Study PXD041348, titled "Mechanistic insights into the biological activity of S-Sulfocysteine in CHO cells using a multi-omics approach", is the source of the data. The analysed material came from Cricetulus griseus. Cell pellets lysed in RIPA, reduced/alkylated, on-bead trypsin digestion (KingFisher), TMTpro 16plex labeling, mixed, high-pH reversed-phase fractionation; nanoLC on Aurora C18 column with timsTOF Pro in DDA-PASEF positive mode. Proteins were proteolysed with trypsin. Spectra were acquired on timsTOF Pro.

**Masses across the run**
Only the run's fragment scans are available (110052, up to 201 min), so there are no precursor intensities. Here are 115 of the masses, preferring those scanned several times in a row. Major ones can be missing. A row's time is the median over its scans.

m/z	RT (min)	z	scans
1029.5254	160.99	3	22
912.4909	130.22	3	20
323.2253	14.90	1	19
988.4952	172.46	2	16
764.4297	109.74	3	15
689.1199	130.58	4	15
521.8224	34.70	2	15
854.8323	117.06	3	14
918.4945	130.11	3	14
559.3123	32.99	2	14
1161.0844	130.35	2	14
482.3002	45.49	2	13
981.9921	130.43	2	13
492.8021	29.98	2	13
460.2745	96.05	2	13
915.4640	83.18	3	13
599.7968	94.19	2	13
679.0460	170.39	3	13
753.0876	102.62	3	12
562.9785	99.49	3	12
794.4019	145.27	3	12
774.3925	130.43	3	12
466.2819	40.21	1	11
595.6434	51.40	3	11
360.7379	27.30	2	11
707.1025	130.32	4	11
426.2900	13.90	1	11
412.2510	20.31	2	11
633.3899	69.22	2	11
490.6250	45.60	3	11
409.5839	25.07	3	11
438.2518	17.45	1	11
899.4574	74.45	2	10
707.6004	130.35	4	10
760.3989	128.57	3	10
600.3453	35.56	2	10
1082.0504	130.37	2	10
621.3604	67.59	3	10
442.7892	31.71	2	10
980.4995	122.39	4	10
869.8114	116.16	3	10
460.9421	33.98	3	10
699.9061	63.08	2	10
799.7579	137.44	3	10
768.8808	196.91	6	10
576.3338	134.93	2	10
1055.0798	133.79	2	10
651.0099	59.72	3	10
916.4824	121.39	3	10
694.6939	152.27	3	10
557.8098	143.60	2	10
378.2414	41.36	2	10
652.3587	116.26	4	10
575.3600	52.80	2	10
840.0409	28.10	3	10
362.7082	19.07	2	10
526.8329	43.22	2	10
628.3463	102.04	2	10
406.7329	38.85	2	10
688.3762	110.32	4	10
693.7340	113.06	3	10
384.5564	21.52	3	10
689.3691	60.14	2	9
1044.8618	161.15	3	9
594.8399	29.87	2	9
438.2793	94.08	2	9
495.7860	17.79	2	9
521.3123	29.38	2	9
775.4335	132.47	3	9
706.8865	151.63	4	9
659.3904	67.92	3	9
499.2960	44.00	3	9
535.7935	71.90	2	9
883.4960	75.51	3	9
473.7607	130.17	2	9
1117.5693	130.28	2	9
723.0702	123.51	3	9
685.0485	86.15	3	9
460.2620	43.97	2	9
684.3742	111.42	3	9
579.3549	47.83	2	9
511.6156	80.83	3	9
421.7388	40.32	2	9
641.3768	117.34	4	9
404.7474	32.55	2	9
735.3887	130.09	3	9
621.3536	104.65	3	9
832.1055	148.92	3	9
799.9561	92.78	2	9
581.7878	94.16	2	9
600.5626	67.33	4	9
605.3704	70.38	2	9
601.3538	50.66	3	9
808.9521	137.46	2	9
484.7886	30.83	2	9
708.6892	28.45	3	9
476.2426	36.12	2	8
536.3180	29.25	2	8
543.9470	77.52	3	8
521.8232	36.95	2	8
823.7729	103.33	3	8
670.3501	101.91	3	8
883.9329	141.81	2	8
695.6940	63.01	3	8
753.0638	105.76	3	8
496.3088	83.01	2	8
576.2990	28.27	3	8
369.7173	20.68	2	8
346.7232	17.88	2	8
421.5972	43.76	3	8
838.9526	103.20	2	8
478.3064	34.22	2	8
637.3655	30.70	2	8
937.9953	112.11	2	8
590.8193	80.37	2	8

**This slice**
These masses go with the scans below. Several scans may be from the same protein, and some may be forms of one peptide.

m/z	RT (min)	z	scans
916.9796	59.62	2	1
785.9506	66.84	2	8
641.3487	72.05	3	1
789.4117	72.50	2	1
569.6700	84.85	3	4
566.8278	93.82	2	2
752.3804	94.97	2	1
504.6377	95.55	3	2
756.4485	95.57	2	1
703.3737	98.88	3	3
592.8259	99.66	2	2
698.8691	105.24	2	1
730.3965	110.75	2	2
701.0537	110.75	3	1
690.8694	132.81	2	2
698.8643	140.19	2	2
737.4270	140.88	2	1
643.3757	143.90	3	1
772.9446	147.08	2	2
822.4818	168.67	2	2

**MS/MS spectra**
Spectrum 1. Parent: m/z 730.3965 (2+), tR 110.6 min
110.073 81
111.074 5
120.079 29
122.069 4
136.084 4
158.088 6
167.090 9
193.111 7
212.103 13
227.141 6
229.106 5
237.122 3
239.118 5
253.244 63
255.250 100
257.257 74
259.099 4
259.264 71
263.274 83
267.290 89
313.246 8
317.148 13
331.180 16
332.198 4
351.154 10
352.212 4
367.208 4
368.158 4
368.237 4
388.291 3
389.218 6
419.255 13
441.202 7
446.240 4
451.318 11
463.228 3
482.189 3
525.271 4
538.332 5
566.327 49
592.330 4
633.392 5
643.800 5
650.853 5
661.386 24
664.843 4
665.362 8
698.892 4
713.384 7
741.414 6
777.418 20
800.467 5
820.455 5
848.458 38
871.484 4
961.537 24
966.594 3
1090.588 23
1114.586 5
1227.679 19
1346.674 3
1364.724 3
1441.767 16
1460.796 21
Candidate peptides:
1. [+304.2071]-NFPNAIEHTL, probability 99%
Matched peaks: 110.073 = imm(H), 120.079 = imm(F), 368.158 = internal-EHT, 419.255 = b1, 538.332 = a2, 566.327 = b2, 664.843 = b9^2, 665.362 = y6-H2O, 777.418 = b4, 820.455 = a5, 848.458 = b5, 961.537 = b6, 1090.588 = b7

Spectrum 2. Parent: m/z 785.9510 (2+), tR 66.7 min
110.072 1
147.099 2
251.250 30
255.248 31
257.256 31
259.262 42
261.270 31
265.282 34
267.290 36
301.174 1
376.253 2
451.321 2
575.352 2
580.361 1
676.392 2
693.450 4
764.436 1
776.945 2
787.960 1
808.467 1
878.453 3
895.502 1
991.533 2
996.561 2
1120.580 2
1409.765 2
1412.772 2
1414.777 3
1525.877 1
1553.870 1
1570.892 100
Candidate peptides:
1. [+304.2071]-AAQTSDLEK[+304.2071], probability 90%
Matched peaks: 376.253 = b1, 451.321 = y1, 575.352 = b3, 580.361 = y2, 676.392 = b4, 693.450 = y3, 776.945 = prec-H2O^2, 808.467 = y4, 878.453 = b6, 895.502 = y5, 991.533 = b7, 996.561 = y6, 1120.580 = b8, 1570.892 = prec

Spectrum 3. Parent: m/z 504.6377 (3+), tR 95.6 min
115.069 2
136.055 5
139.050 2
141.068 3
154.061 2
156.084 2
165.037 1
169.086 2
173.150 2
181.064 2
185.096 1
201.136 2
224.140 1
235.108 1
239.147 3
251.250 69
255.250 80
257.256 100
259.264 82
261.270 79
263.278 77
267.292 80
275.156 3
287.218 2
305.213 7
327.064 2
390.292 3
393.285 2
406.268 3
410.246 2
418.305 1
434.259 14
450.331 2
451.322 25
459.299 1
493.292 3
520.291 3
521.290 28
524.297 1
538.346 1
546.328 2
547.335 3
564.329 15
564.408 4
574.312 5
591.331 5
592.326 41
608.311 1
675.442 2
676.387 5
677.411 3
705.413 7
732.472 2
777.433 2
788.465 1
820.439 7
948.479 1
Candidate peptides:
1. [+304.2071]-ESALDQLK[+304.2071], probability 99%
Matched peaks: 305.213 = intact tag, 406.268 = a1, 434.259 = b1, 451.322 = y1, 493.292 = a2, 521.290 = b2, 564.329 = a3, 564.408 = y2, 574.312 = b3-H2O, 592.326 = b3, 675.442 = y3-NH3, 705.413 = b4, 820.439 = b5

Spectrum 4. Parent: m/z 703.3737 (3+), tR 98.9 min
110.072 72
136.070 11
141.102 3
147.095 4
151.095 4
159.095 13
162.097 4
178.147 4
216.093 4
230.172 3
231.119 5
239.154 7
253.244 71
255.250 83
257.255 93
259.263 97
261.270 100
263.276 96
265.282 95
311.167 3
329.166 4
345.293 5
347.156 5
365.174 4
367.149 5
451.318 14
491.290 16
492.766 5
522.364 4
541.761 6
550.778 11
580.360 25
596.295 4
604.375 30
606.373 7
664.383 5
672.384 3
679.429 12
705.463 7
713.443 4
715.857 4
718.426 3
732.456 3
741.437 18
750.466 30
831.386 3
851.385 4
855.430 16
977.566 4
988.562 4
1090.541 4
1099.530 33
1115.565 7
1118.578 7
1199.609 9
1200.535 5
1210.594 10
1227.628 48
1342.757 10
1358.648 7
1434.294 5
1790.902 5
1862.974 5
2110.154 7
Candidate peptides:
1. [+304.2071]-WLHNEDQMAVEK[+304.2071], probability 99%
Matched peaks: 110.072 = imm(H), 451.318 = y1, 491.290 = b1, 492.766 = b5^2, 541.761 = b6-NH3^2, 580.360 = y2, 604.375 = b2, 679.429 = y3, 713.443 = a3, 732.456 = y4-H2O, 741.437 = b3, 750.466 = y4, 1099.530 = b6, 1210.594 = b7-NH3, 1358.648 = b8

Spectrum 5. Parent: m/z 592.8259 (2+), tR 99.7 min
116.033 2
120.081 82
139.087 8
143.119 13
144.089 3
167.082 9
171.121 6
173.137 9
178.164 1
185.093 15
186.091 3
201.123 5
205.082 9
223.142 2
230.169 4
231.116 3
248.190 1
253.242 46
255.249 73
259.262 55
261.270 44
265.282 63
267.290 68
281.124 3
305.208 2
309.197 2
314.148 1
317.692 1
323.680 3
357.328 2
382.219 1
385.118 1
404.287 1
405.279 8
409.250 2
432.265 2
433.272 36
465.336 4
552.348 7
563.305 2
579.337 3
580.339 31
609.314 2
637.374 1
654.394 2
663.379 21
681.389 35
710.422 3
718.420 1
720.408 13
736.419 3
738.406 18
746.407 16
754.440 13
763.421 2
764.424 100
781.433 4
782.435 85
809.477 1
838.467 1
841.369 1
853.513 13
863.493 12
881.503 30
Candidate peptides:
1. [+304.2071]-QFTTVVAD, probability 98%
Matched peaks: 116.033 = y1-H2O, 120.081 = imm(F), 201.123 = internal-TV, 205.082 = y2, 405.279 = a1, 433.272 = b1, 552.348 = a2, 580.339 = b2, 663.379 = b3-H2O, 681.389 = b3, 754.440 = a4, 764.424 = b4-H2O, 782.435 = b4, 853.513 = a5, 863.493 = b5-H2O, 881.503 = b5

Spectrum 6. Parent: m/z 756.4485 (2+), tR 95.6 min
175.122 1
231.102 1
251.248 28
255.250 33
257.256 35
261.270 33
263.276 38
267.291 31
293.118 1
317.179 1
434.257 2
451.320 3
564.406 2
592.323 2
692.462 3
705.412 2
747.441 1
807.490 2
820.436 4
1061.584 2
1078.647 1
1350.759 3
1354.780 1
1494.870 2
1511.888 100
The same neutral mass as scan 3, in a different charge state and at about the same time. Shared peaks include that scan's b1, b3, b4, b5, y1 and y2.
Candidate peptides:
1. [+304.2071]-ESALDQLK[+304.2071], probability 90%
Matched peaks: 434.257 = b1, 451.320 = y1, 564.406 = y2, 592.323 = b3, 692.462 = y3, 705.412 = b4, 747.441 = prec-H2O^2, 807.490 = y4, 820.436 = b5, 1061.584 = b7, 1078.647 = y7, 1511.888 = prec

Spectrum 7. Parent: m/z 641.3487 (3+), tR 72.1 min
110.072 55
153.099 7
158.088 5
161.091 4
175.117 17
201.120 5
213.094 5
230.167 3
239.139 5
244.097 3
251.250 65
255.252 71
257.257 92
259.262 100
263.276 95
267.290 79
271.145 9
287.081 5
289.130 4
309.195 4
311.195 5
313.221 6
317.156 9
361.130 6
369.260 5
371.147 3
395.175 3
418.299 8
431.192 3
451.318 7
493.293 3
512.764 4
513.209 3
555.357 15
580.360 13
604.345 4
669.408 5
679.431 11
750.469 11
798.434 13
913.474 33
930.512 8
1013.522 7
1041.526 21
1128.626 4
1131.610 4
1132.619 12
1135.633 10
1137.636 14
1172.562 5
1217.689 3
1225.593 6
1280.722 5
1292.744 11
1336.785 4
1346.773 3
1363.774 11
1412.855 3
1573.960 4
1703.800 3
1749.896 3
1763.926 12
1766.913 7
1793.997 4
Against scan 4, the neutral mass is about 186.08 Da lighter. Shared peaks include that scan's y1, y2, y3 and y4. Shifted by that mass: scan 4's b2 to 418.299 (b1 here), b3 to 555.357 (b2 here), b6 to 913.474 (b5 here), b8 to 1172.562 (b7 here).
Candidate peptides:
1. [+304.2071]-LHNEDQMAVEK[+304.2071], probability 99%
Matched peaks: 110.072 = imm(H), 418.299 = b1, 431.192 = internal-MAVE, 451.318 = y1, 512.764 = b6-NH3^2, 555.357 = b2, 580.360 = y2, 669.408 = b3, 679.431 = y3, 750.469 = y4, 798.434 = b4, 913.474 = b5, 1041.526 = b6, 1172.562 = b7, 1225.593 = b8-H2O

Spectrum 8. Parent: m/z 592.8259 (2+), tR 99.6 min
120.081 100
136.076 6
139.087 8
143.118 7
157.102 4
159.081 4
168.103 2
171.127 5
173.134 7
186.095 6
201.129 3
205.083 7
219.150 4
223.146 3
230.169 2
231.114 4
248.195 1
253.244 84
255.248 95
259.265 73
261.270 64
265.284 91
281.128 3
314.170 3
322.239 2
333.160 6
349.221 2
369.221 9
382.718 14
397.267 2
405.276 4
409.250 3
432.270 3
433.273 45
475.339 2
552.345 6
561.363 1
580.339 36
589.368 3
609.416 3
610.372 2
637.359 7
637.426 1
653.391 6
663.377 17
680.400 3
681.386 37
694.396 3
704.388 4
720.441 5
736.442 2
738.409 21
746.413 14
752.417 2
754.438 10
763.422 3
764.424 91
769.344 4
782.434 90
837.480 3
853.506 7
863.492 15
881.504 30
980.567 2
The same precursor as scan 5 and at about the same time. The peaks in common include that scan's b1, b2, b3, b4, b5 and y2.
Candidate peptides:
1. [+304.2071]-QFTTVVAD, probability 98%
Matched peaks: 120.081 = imm(F), 205.083 = y2, 405.276 = a1, 433.273 = b1, 552.345 = a2, 580.339 = b2, 653.391 = a3, 663.377 = b3-H2O, 681.386 = b3, 754.438 = a4, 764.424 = b4-H2O, 782.434 = b4, 853.506 = a5, 863.492 = b5-H2O, 881.504 = b5, 980.567 = b6

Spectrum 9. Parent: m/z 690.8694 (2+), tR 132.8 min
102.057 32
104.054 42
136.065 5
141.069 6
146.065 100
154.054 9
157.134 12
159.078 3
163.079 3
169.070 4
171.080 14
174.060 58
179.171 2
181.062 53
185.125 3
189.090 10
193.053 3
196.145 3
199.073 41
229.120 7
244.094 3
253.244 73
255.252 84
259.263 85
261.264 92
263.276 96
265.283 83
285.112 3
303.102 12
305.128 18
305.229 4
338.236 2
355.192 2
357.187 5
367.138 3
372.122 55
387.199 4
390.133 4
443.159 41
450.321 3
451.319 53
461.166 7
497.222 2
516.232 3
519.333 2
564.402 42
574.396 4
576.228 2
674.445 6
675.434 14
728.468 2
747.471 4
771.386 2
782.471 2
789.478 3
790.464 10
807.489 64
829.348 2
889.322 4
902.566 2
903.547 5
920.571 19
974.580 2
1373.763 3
Relative to scan 6, this peptide measures about 131.16 Da lighter. Shared peaks include scan 6's y1, y2 and y4. Moved by the same mass: that scan's b1 to 303.102 (b2 here), b3 to 461.166 (b4 here).
Candidate peptides:
1. [+42.0106]-MESALDQLK[+304.2071], probability 99%
Matched peaks: 104.054 = imm(M), 146.065 = a1, 174.060 = b1, 303.102 = b2, 372.122 = b3-H2O, 390.133 = b3, 443.159 = b4-H2O, 451.319 = y1, 461.166 = b4, 564.402 = y2, 675.434 = y3-NH3, 789.478 = y4-H2O, 790.464 = y4-NH3, 807.489 = y4, 902.566 = y5-H2O, 903.547 = y5-NH3, 920.571 = y5, 974.580 = y6-NH3

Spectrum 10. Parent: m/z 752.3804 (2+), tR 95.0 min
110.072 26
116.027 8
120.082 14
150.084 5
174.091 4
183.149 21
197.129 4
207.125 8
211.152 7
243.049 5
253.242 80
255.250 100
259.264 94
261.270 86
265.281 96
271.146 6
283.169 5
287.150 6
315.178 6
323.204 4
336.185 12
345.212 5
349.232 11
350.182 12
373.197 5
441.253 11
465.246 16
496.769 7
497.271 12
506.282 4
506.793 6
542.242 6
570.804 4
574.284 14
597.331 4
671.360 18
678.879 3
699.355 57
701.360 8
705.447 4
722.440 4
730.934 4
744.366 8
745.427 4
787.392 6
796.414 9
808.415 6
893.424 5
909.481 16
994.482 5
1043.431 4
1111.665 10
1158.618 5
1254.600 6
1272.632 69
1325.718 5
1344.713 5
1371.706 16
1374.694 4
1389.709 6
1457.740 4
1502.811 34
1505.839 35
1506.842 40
Candidate peptides:
1. [+304.2071]-C[+57.0215]PHPLTFDVN, probability 95%
Matched peaks: 110.072 = imm(H), 120.082 = imm(F), 465.246 = b1, 496.769 = b6-H2O^2, 574.284 = internal-PLTFD, 671.360 = a3, 699.355 = b3, 787.392 = y7-H2O, 796.414 = b4, 909.481 = b5, 1272.632 = b8, 1371.706 = b9

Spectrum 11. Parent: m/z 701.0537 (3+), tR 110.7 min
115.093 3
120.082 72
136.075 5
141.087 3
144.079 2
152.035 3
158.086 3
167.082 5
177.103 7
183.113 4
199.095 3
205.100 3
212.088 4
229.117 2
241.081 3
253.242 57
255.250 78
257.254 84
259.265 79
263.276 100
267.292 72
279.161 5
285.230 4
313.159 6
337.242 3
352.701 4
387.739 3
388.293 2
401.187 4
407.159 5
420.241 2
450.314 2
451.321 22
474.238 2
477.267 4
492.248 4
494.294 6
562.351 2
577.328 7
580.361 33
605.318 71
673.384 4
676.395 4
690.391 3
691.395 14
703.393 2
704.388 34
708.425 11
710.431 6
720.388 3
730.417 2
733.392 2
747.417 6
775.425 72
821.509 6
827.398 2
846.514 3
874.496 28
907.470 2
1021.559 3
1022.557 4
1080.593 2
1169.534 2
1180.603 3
Candidate peptides:
1. [+304.2071]-DGQVAVFGSDLQEK[+304.2071], probability 99%
Matched peaks: 120.082 = imm(F), 407.159 = internal-FGSD, 420.241 = b1, 451.321 = y1, 477.267 = b2, 562.351 = y2-H2O, 577.328 = a3, 580.361 = y2, 605.318 = b3, 676.395 = a4, 690.391 = y10-H2O^2, 691.395 = y3-NH3, 704.388 = b4, 708.425 = y3, 775.425 = b5, 821.509 = y4, 874.496 = b6, 1021.559 = b7, 1080.593 = y7

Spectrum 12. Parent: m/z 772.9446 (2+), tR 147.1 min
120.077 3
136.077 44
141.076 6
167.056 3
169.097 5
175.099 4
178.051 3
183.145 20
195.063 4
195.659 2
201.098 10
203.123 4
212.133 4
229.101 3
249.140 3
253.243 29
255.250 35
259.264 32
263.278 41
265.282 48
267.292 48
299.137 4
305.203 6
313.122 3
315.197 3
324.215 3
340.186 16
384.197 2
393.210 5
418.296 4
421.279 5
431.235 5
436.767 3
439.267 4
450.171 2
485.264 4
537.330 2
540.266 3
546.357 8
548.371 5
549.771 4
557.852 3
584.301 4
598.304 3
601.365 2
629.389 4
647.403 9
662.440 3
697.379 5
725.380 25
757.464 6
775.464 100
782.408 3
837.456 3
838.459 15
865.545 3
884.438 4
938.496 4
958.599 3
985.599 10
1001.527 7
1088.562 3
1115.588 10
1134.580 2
Candidate peptides:
1. [+304.2071]-LAGTQPLEVLEA, probability 35%
Matched peaks: 340.186 = internal-PLE, 418.296 = b1, 546.357 = b3, 629.389 = b4-H2O, 647.403 = b4, 775.464 = b5, 985.599 = b7

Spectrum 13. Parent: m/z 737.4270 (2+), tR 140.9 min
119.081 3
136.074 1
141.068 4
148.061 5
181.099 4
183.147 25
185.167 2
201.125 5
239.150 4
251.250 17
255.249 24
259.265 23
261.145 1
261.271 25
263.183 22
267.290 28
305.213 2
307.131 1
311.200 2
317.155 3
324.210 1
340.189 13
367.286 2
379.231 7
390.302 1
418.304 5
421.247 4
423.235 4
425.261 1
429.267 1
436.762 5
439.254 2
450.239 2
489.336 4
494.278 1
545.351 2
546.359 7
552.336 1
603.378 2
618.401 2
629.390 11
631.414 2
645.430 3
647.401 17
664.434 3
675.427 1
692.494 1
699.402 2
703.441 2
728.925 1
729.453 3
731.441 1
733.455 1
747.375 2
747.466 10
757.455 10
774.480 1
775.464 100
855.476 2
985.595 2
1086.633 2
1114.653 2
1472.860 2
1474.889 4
Candidate peptides:
1. [+304.2071]-LAGTQPLEVLE, probability 99%
Matched peaks: 148.061 = y1, 261.145 = y2, 305.213 = intact tag, 340.189 = internal-PLE, 390.302 = a1, 418.304 = b1, 439.254 = internal-PLEV, 489.336 = b2, 546.359 = b3, 629.390 = b4-H2O, 647.401 = b4, 699.402 = y6, 728.925 = prec-NH3^2, 747.466 = a5, 757.455 = b5-H2O, 775.464 = b5, 855.476 = b6-NH3, 985.595 = b7, 1114.653 = b8

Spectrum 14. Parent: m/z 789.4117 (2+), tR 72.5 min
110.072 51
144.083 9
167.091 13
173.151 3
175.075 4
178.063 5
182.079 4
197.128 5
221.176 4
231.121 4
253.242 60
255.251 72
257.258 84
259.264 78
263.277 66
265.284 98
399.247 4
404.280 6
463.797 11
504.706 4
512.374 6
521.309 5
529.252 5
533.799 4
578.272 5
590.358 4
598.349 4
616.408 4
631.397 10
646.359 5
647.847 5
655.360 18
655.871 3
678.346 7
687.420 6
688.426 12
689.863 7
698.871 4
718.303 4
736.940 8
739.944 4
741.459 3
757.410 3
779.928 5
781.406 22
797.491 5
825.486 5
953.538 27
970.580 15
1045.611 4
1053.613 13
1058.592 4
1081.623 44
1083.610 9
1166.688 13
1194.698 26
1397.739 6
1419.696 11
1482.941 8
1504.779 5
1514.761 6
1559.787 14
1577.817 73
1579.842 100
Candidate peptides:
1. [+304.2071]-VVQGHQQLDSY, probability 98%
Matched peaks: 110.072 = imm(H), 182.079 = y1, 404.280 = b1, 631.397 = b3, 646.359 = b9-H2O^2, 655.360 = b9^2, 688.426 = b4, 689.863 = b10-H2O^2, 698.871 = b10^2, 797.491 = a5, 825.486 = b5, 953.538 = b6, 1081.623 = b7, 1166.688 = a8, 1194.698 = b8, 1577.817 = prec

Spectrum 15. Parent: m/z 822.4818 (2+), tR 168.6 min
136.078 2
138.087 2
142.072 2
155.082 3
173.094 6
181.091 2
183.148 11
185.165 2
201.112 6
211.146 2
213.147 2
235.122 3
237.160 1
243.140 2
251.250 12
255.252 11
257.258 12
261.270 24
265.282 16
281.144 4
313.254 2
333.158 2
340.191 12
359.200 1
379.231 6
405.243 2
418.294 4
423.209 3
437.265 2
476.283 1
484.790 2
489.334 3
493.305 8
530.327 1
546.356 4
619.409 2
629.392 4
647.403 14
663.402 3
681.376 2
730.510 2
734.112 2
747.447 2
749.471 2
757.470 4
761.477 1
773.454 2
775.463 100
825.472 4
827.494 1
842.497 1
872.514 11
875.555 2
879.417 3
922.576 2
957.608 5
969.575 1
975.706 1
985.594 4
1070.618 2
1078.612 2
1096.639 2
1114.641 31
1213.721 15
Against scan 13, this peptide measures about 170.11 Da heavier. Shared peaks include that scan's b1, b2, b3, b4, b5, b7 and b8.
Candidate peptides:
1. [+304.2071]-LAGTQPLEVLEAV, probability 99%
Matched peaks: 418.294 = b1, 489.334 = b2, 546.356 = b3, 619.409 = a4, 629.392 = b4-H2O, 647.403 = b4, 681.376 = internal-PLEVLE, 775.463 = b5, 872.514 = b6, 957.608 = a7, 985.594 = b7, 1096.639 = b8-H2O, 1114.641 = b8

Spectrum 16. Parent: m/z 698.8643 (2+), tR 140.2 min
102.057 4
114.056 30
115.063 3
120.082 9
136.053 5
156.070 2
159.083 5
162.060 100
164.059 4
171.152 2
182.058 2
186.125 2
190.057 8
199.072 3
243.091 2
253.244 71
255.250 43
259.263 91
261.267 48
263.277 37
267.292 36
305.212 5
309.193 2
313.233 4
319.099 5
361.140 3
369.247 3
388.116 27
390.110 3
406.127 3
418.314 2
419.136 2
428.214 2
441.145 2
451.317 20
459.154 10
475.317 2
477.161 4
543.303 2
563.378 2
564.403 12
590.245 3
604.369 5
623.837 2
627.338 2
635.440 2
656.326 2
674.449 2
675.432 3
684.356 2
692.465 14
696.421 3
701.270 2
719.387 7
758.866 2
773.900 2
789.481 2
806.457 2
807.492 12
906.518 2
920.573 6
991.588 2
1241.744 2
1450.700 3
Relative to scan 9, the neutral mass is about 15.99 Da heavier. Recurring here: scan 9's y1, y2, y4 and y5. Moved by the same mass: that scan's b2 to 319.099, b3 to 406.127, b4 to 477.161.
Candidate peptides:
1. [+42.0106]-M[+15.9949]ESALDQLK[+304.2071], probability 99%
Matched peaks: 162.060 = a1, 190.057 = b1, 305.212 = intact tag, 319.099 = b2, 388.116 = b3-H2O, 406.127 = b3, 428.214 = internal-ALDQ, 451.317 = y1, 459.154 = b4-H2O, 477.161 = b4, 564.403 = y2, 590.245 = b5, 674.449 = y3-H2O, 675.432 = y3-NH3, 692.465 = y3, 789.481 = y4-H2O, 807.492 = y4, 920.573 = y5

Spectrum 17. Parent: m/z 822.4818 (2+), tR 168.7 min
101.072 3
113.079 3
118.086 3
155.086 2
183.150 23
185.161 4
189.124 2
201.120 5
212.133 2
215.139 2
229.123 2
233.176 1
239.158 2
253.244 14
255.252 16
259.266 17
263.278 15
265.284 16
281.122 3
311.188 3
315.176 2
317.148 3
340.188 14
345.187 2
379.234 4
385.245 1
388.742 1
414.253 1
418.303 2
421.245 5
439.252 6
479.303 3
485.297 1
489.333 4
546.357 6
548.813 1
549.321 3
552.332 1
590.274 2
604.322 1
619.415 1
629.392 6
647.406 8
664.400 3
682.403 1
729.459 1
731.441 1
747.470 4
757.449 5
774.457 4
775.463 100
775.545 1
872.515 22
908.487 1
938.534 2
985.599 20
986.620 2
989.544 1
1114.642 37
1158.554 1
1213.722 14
Same precursor as scan 15 and at about the same time. The peaks in common include that scan's b1, b2, b3, b4, b5, b6, b7 and b8.
Candidate peptides:
1. [+304.2071]-LAGTQPLEVLEAV, probability 99%
Matched peaks: 101.072 = imm(Q), 118.086 = y1, 189.124 = y2, 340.188 = internal-PLE, 418.303 = b1, 439.252 = internal-PLEV, 489.333 = b2, 546.357 = b3, 629.392 = b4-H2O, 647.406 = b4, 747.470 = a5, 757.449 = b5-H2O, 775.463 = b5, 872.515 = b6, 985.599 = b7, 1114.642 = b8, 1213.722 = b9

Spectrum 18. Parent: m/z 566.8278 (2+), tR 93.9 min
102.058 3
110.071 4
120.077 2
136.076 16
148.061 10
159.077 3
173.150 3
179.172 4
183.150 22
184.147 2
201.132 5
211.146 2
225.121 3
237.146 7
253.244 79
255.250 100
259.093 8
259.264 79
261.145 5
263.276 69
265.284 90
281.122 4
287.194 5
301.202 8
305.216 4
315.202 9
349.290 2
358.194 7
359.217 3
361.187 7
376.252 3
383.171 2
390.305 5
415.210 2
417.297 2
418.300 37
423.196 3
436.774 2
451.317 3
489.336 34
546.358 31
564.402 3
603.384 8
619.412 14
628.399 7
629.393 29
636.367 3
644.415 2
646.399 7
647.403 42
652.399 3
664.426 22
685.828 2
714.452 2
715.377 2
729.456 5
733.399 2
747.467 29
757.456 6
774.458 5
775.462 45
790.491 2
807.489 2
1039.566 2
Against scan 13, the neutral mass is about 341.20 Da lighter. Shared peaks include scan 13's b1, b2, b3, b4, b5, y1 and y2. Moved by the same mass: that scan's y6 to 358.194 (y3 here).
Candidate peptides:
1. [+304.2071]-LAGTQPLE, probability 99%
Matched peaks: 148.061 = y1, 261.145 = y2, 305.216 = intact tag, 358.194 = y3, 390.305 = a1, 418.300 = b1, 489.336 = b2, 546.358 = b3, 619.412 = a4, 629.393 = b4-H2O, 647.403 = b4, 747.467 = a5, 757.456 = b5-H2O, 775.462 = b5

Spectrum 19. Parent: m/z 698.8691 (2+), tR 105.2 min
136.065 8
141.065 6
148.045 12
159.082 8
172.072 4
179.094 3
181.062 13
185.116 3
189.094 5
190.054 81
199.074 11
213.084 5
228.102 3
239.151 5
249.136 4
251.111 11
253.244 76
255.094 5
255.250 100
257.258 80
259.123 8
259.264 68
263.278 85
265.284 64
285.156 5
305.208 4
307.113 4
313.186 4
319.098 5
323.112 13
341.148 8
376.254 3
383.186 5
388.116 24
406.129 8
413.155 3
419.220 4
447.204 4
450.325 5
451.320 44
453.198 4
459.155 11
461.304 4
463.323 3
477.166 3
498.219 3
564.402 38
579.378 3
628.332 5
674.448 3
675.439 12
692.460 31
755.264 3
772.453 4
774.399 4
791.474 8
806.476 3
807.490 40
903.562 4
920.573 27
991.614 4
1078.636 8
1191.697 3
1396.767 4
Same precursor as scan 16, but 35 min earlier. Recurring here: that scan's b2, b3, b4, y1, y2, y3, y4 and y5.
Candidate peptides:
1. [+42.0106]-M[+15.9949]ESALDQLK[+304.2071], probability 99%
Matched peaks: 190.054 = b1, 319.098 = b2, 388.116 = b3-H2O, 406.129 = b3, 451.320 = y1, 459.155 = b4-H2O, 477.166 = b4, 564.402 = y2, 674.448 = y3-H2O, 675.439 = y3-NH3, 692.460 = y3, 807.490 = y4, 903.562 = y5-NH3, 920.573 = y5, 991.614 = y6, 1078.636 = y7

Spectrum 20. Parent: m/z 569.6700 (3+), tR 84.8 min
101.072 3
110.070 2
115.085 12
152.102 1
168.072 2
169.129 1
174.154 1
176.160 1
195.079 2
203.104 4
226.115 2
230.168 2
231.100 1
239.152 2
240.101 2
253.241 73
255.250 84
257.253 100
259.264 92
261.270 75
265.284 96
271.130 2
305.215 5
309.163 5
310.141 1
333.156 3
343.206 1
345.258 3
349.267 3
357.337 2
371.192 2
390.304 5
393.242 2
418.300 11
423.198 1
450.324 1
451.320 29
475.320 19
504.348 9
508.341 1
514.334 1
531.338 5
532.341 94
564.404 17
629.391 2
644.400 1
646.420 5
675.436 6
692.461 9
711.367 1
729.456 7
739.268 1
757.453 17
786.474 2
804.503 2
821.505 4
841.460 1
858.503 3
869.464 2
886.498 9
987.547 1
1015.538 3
Candidate peptides:
1. [+304.2071]-LGGPQEEQIK[+304.2071], probability 99%
Matched peaks: 101.072 = imm(Q), 305.215 = intact tag, 371.192 = internal-EQI, 390.304 = a1, 418.300 = b1, 451.320 = y1, 475.320 = b2, 504.348 = a3, 514.334 = b3-H2O, 532.341 = b3, 564.404 = y2, 629.391 = b4, 675.436 = y3-NH3, 692.461 = y3, 729.456 = a5, 757.453 = b5, 821.505 = y4, 858.503 = a6, 869.464 = b6-NH3, 886.498 = b6, 987.547 = a7, 1015.538 = b7

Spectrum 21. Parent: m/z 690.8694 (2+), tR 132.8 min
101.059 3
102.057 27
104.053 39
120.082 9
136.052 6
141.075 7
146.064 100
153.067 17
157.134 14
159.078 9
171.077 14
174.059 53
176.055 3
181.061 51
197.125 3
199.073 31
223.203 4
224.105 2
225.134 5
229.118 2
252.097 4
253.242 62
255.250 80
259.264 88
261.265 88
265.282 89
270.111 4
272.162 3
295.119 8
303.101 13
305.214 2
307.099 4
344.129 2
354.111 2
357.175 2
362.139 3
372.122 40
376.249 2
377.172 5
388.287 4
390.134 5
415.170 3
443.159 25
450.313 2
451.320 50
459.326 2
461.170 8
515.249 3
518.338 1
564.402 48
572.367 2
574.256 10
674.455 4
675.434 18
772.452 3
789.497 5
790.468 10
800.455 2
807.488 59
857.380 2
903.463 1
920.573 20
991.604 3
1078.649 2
Same precursor as scan 9 and at about the same time. Recurring here: that scan's b1, b2, b3, b4, y1, y2, y4 and y5.
Candidate peptides:
1. [+42.0106]-MESALDQLK[+304.2071], probability 99%
Matched peaks: 104.053 = imm(M), 146.064 = a1, 159.078 = internal-SA, 174.059 = b1, 229.118 = internal-LD, 272.162 = internal-SAL, 303.101 = b2, 305.214 = intact tag, 357.175 = internal-LDQ, 362.139 = a3, 372.122 = b3-H2O, 390.134 = b3, 443.159 = b4-H2O, 451.320 = y1, 461.170 = b4, 564.402 = y2, 574.256 = b5, 674.455 = y3-H2O, 675.434 = y3-NH3, 790.468 = y4-NH3, 807.488 = y4, 920.573 = y5, 991.604 = y6, 1078.649 = y7

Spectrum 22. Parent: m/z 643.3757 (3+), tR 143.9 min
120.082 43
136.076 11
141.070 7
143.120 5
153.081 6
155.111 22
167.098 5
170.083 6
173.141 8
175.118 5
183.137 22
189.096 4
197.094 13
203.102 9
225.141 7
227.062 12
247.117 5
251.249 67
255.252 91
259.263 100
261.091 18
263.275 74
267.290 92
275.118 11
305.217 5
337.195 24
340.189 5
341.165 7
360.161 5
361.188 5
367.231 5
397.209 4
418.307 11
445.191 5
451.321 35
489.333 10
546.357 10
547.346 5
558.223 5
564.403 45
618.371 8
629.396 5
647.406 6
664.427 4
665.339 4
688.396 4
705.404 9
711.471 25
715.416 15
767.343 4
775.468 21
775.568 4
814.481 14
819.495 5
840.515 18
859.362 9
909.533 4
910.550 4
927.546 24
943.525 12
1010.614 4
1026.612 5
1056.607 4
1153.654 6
Relative to scan 15, the neutral mass is about 284.16 Da heavier. Shared peaks include scan 15's b2, b3, b4 and b5.
Candidate peptides:
1. [+304.2071]-LAGTQPLEVLEAVQR, probability 90%
Matched peaks: 175.118 = y1, 305.217 = intact tag, 489.333 = b2, 546.357 = b3, 629.396 = b4-H2O, 647.406 = b4, 715.416 = y6, 775.468 = b5, 814.481 = y7, 943.525 = y8, 1056.607 = y9, 1153.654 = y10

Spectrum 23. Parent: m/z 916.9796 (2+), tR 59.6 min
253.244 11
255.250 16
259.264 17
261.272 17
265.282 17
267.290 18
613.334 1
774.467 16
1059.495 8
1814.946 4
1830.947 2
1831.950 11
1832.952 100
Candidate peptides:
1. [+304.2071]-SYSSSQDPPEK[+304.2071], probability 60%
Matched peaks: 774.467 = y4, 1059.495 = b7, 1832.952 = prec

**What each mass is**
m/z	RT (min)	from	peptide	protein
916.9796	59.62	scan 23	[+304.2071]-SYSSSQDPPEK[+304.2071] (uncertain)	Uba1, if the peptide is right
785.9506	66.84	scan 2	[+304.2071]-AAQTSDLEK[+304.2071]	a variant or close relative of TALDO1
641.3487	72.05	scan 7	[+304.2071]-LHNEDQMAVEK[+304.2071]	a variant or close relative of TALDO1
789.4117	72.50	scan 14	[+304.2071]-VVQGHQQLDSY	Uba1
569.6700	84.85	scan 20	[+304.2071]-LGGPQEEQIK[+304.2071]	TALDO1
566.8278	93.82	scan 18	[+304.2071]-LAGTQPLE	Uba1
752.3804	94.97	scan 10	[+304.2071]-C[+57.0215]PHPLTFDVN	Uba1
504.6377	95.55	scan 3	[+304.2071]-ESALDQLK[+304.2071]	TALDO1
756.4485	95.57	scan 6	[+304.2071]-ESALDQLK[+304.2071]	TALDO1
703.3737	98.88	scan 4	[+304.2071]-WLHNEDQMAVEK[+304.2071]	a variant or close relative of TALDO1
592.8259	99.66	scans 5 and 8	[+304.2071]-QFTTVVAD	TALDO1
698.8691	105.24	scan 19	[+42.0106]-M[+15.9949]ESALDQLK[+304.2071]	TALDO1
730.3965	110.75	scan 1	[+304.2071]-NFPNAIEHTL	Uba1
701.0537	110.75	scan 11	[+304.2071]-DGQVAVFGSDLQEK[+304.2071]	Uba1
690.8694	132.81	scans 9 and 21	[+42.0106]-MESALDQLK[+304.2071]	TALDO1
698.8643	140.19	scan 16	[+42.0106]-M[+15.9949]ESALDQLK[+304.2071]	TALDO1
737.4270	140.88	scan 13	[+304.2071]-LAGTQPLEVLE	Uba1
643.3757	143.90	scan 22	[+304.2071]-LAGTQPLEVLEAVQR	Uba1
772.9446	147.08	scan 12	[+304.2071]-LAGTQPLEVLEA (only a guess)	Uba1, if the peptide is right
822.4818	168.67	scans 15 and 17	[+304.2071]-LAGTQPLEVLEAV	Uba1

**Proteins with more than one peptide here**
- Scans 1, 10, 11, 13, 14, 15, 17, 18 and 22: 8 peptides of Ubiquitin-like modifier-activating enzyme 1 (Uba1, G3IBG3). These scans cover residues 452-465, 636-645, 679-693, 748-757 and 912-922 of its 1058 residues. Scans 12 and 23 may belong here too.
- Scans 2, 3, 4, 5, 6, 7, 8, 9, 16, 19, 20 and 21: 7 peptides of Transaldolase (TALDO1, Q8VI73) or of its close relatives.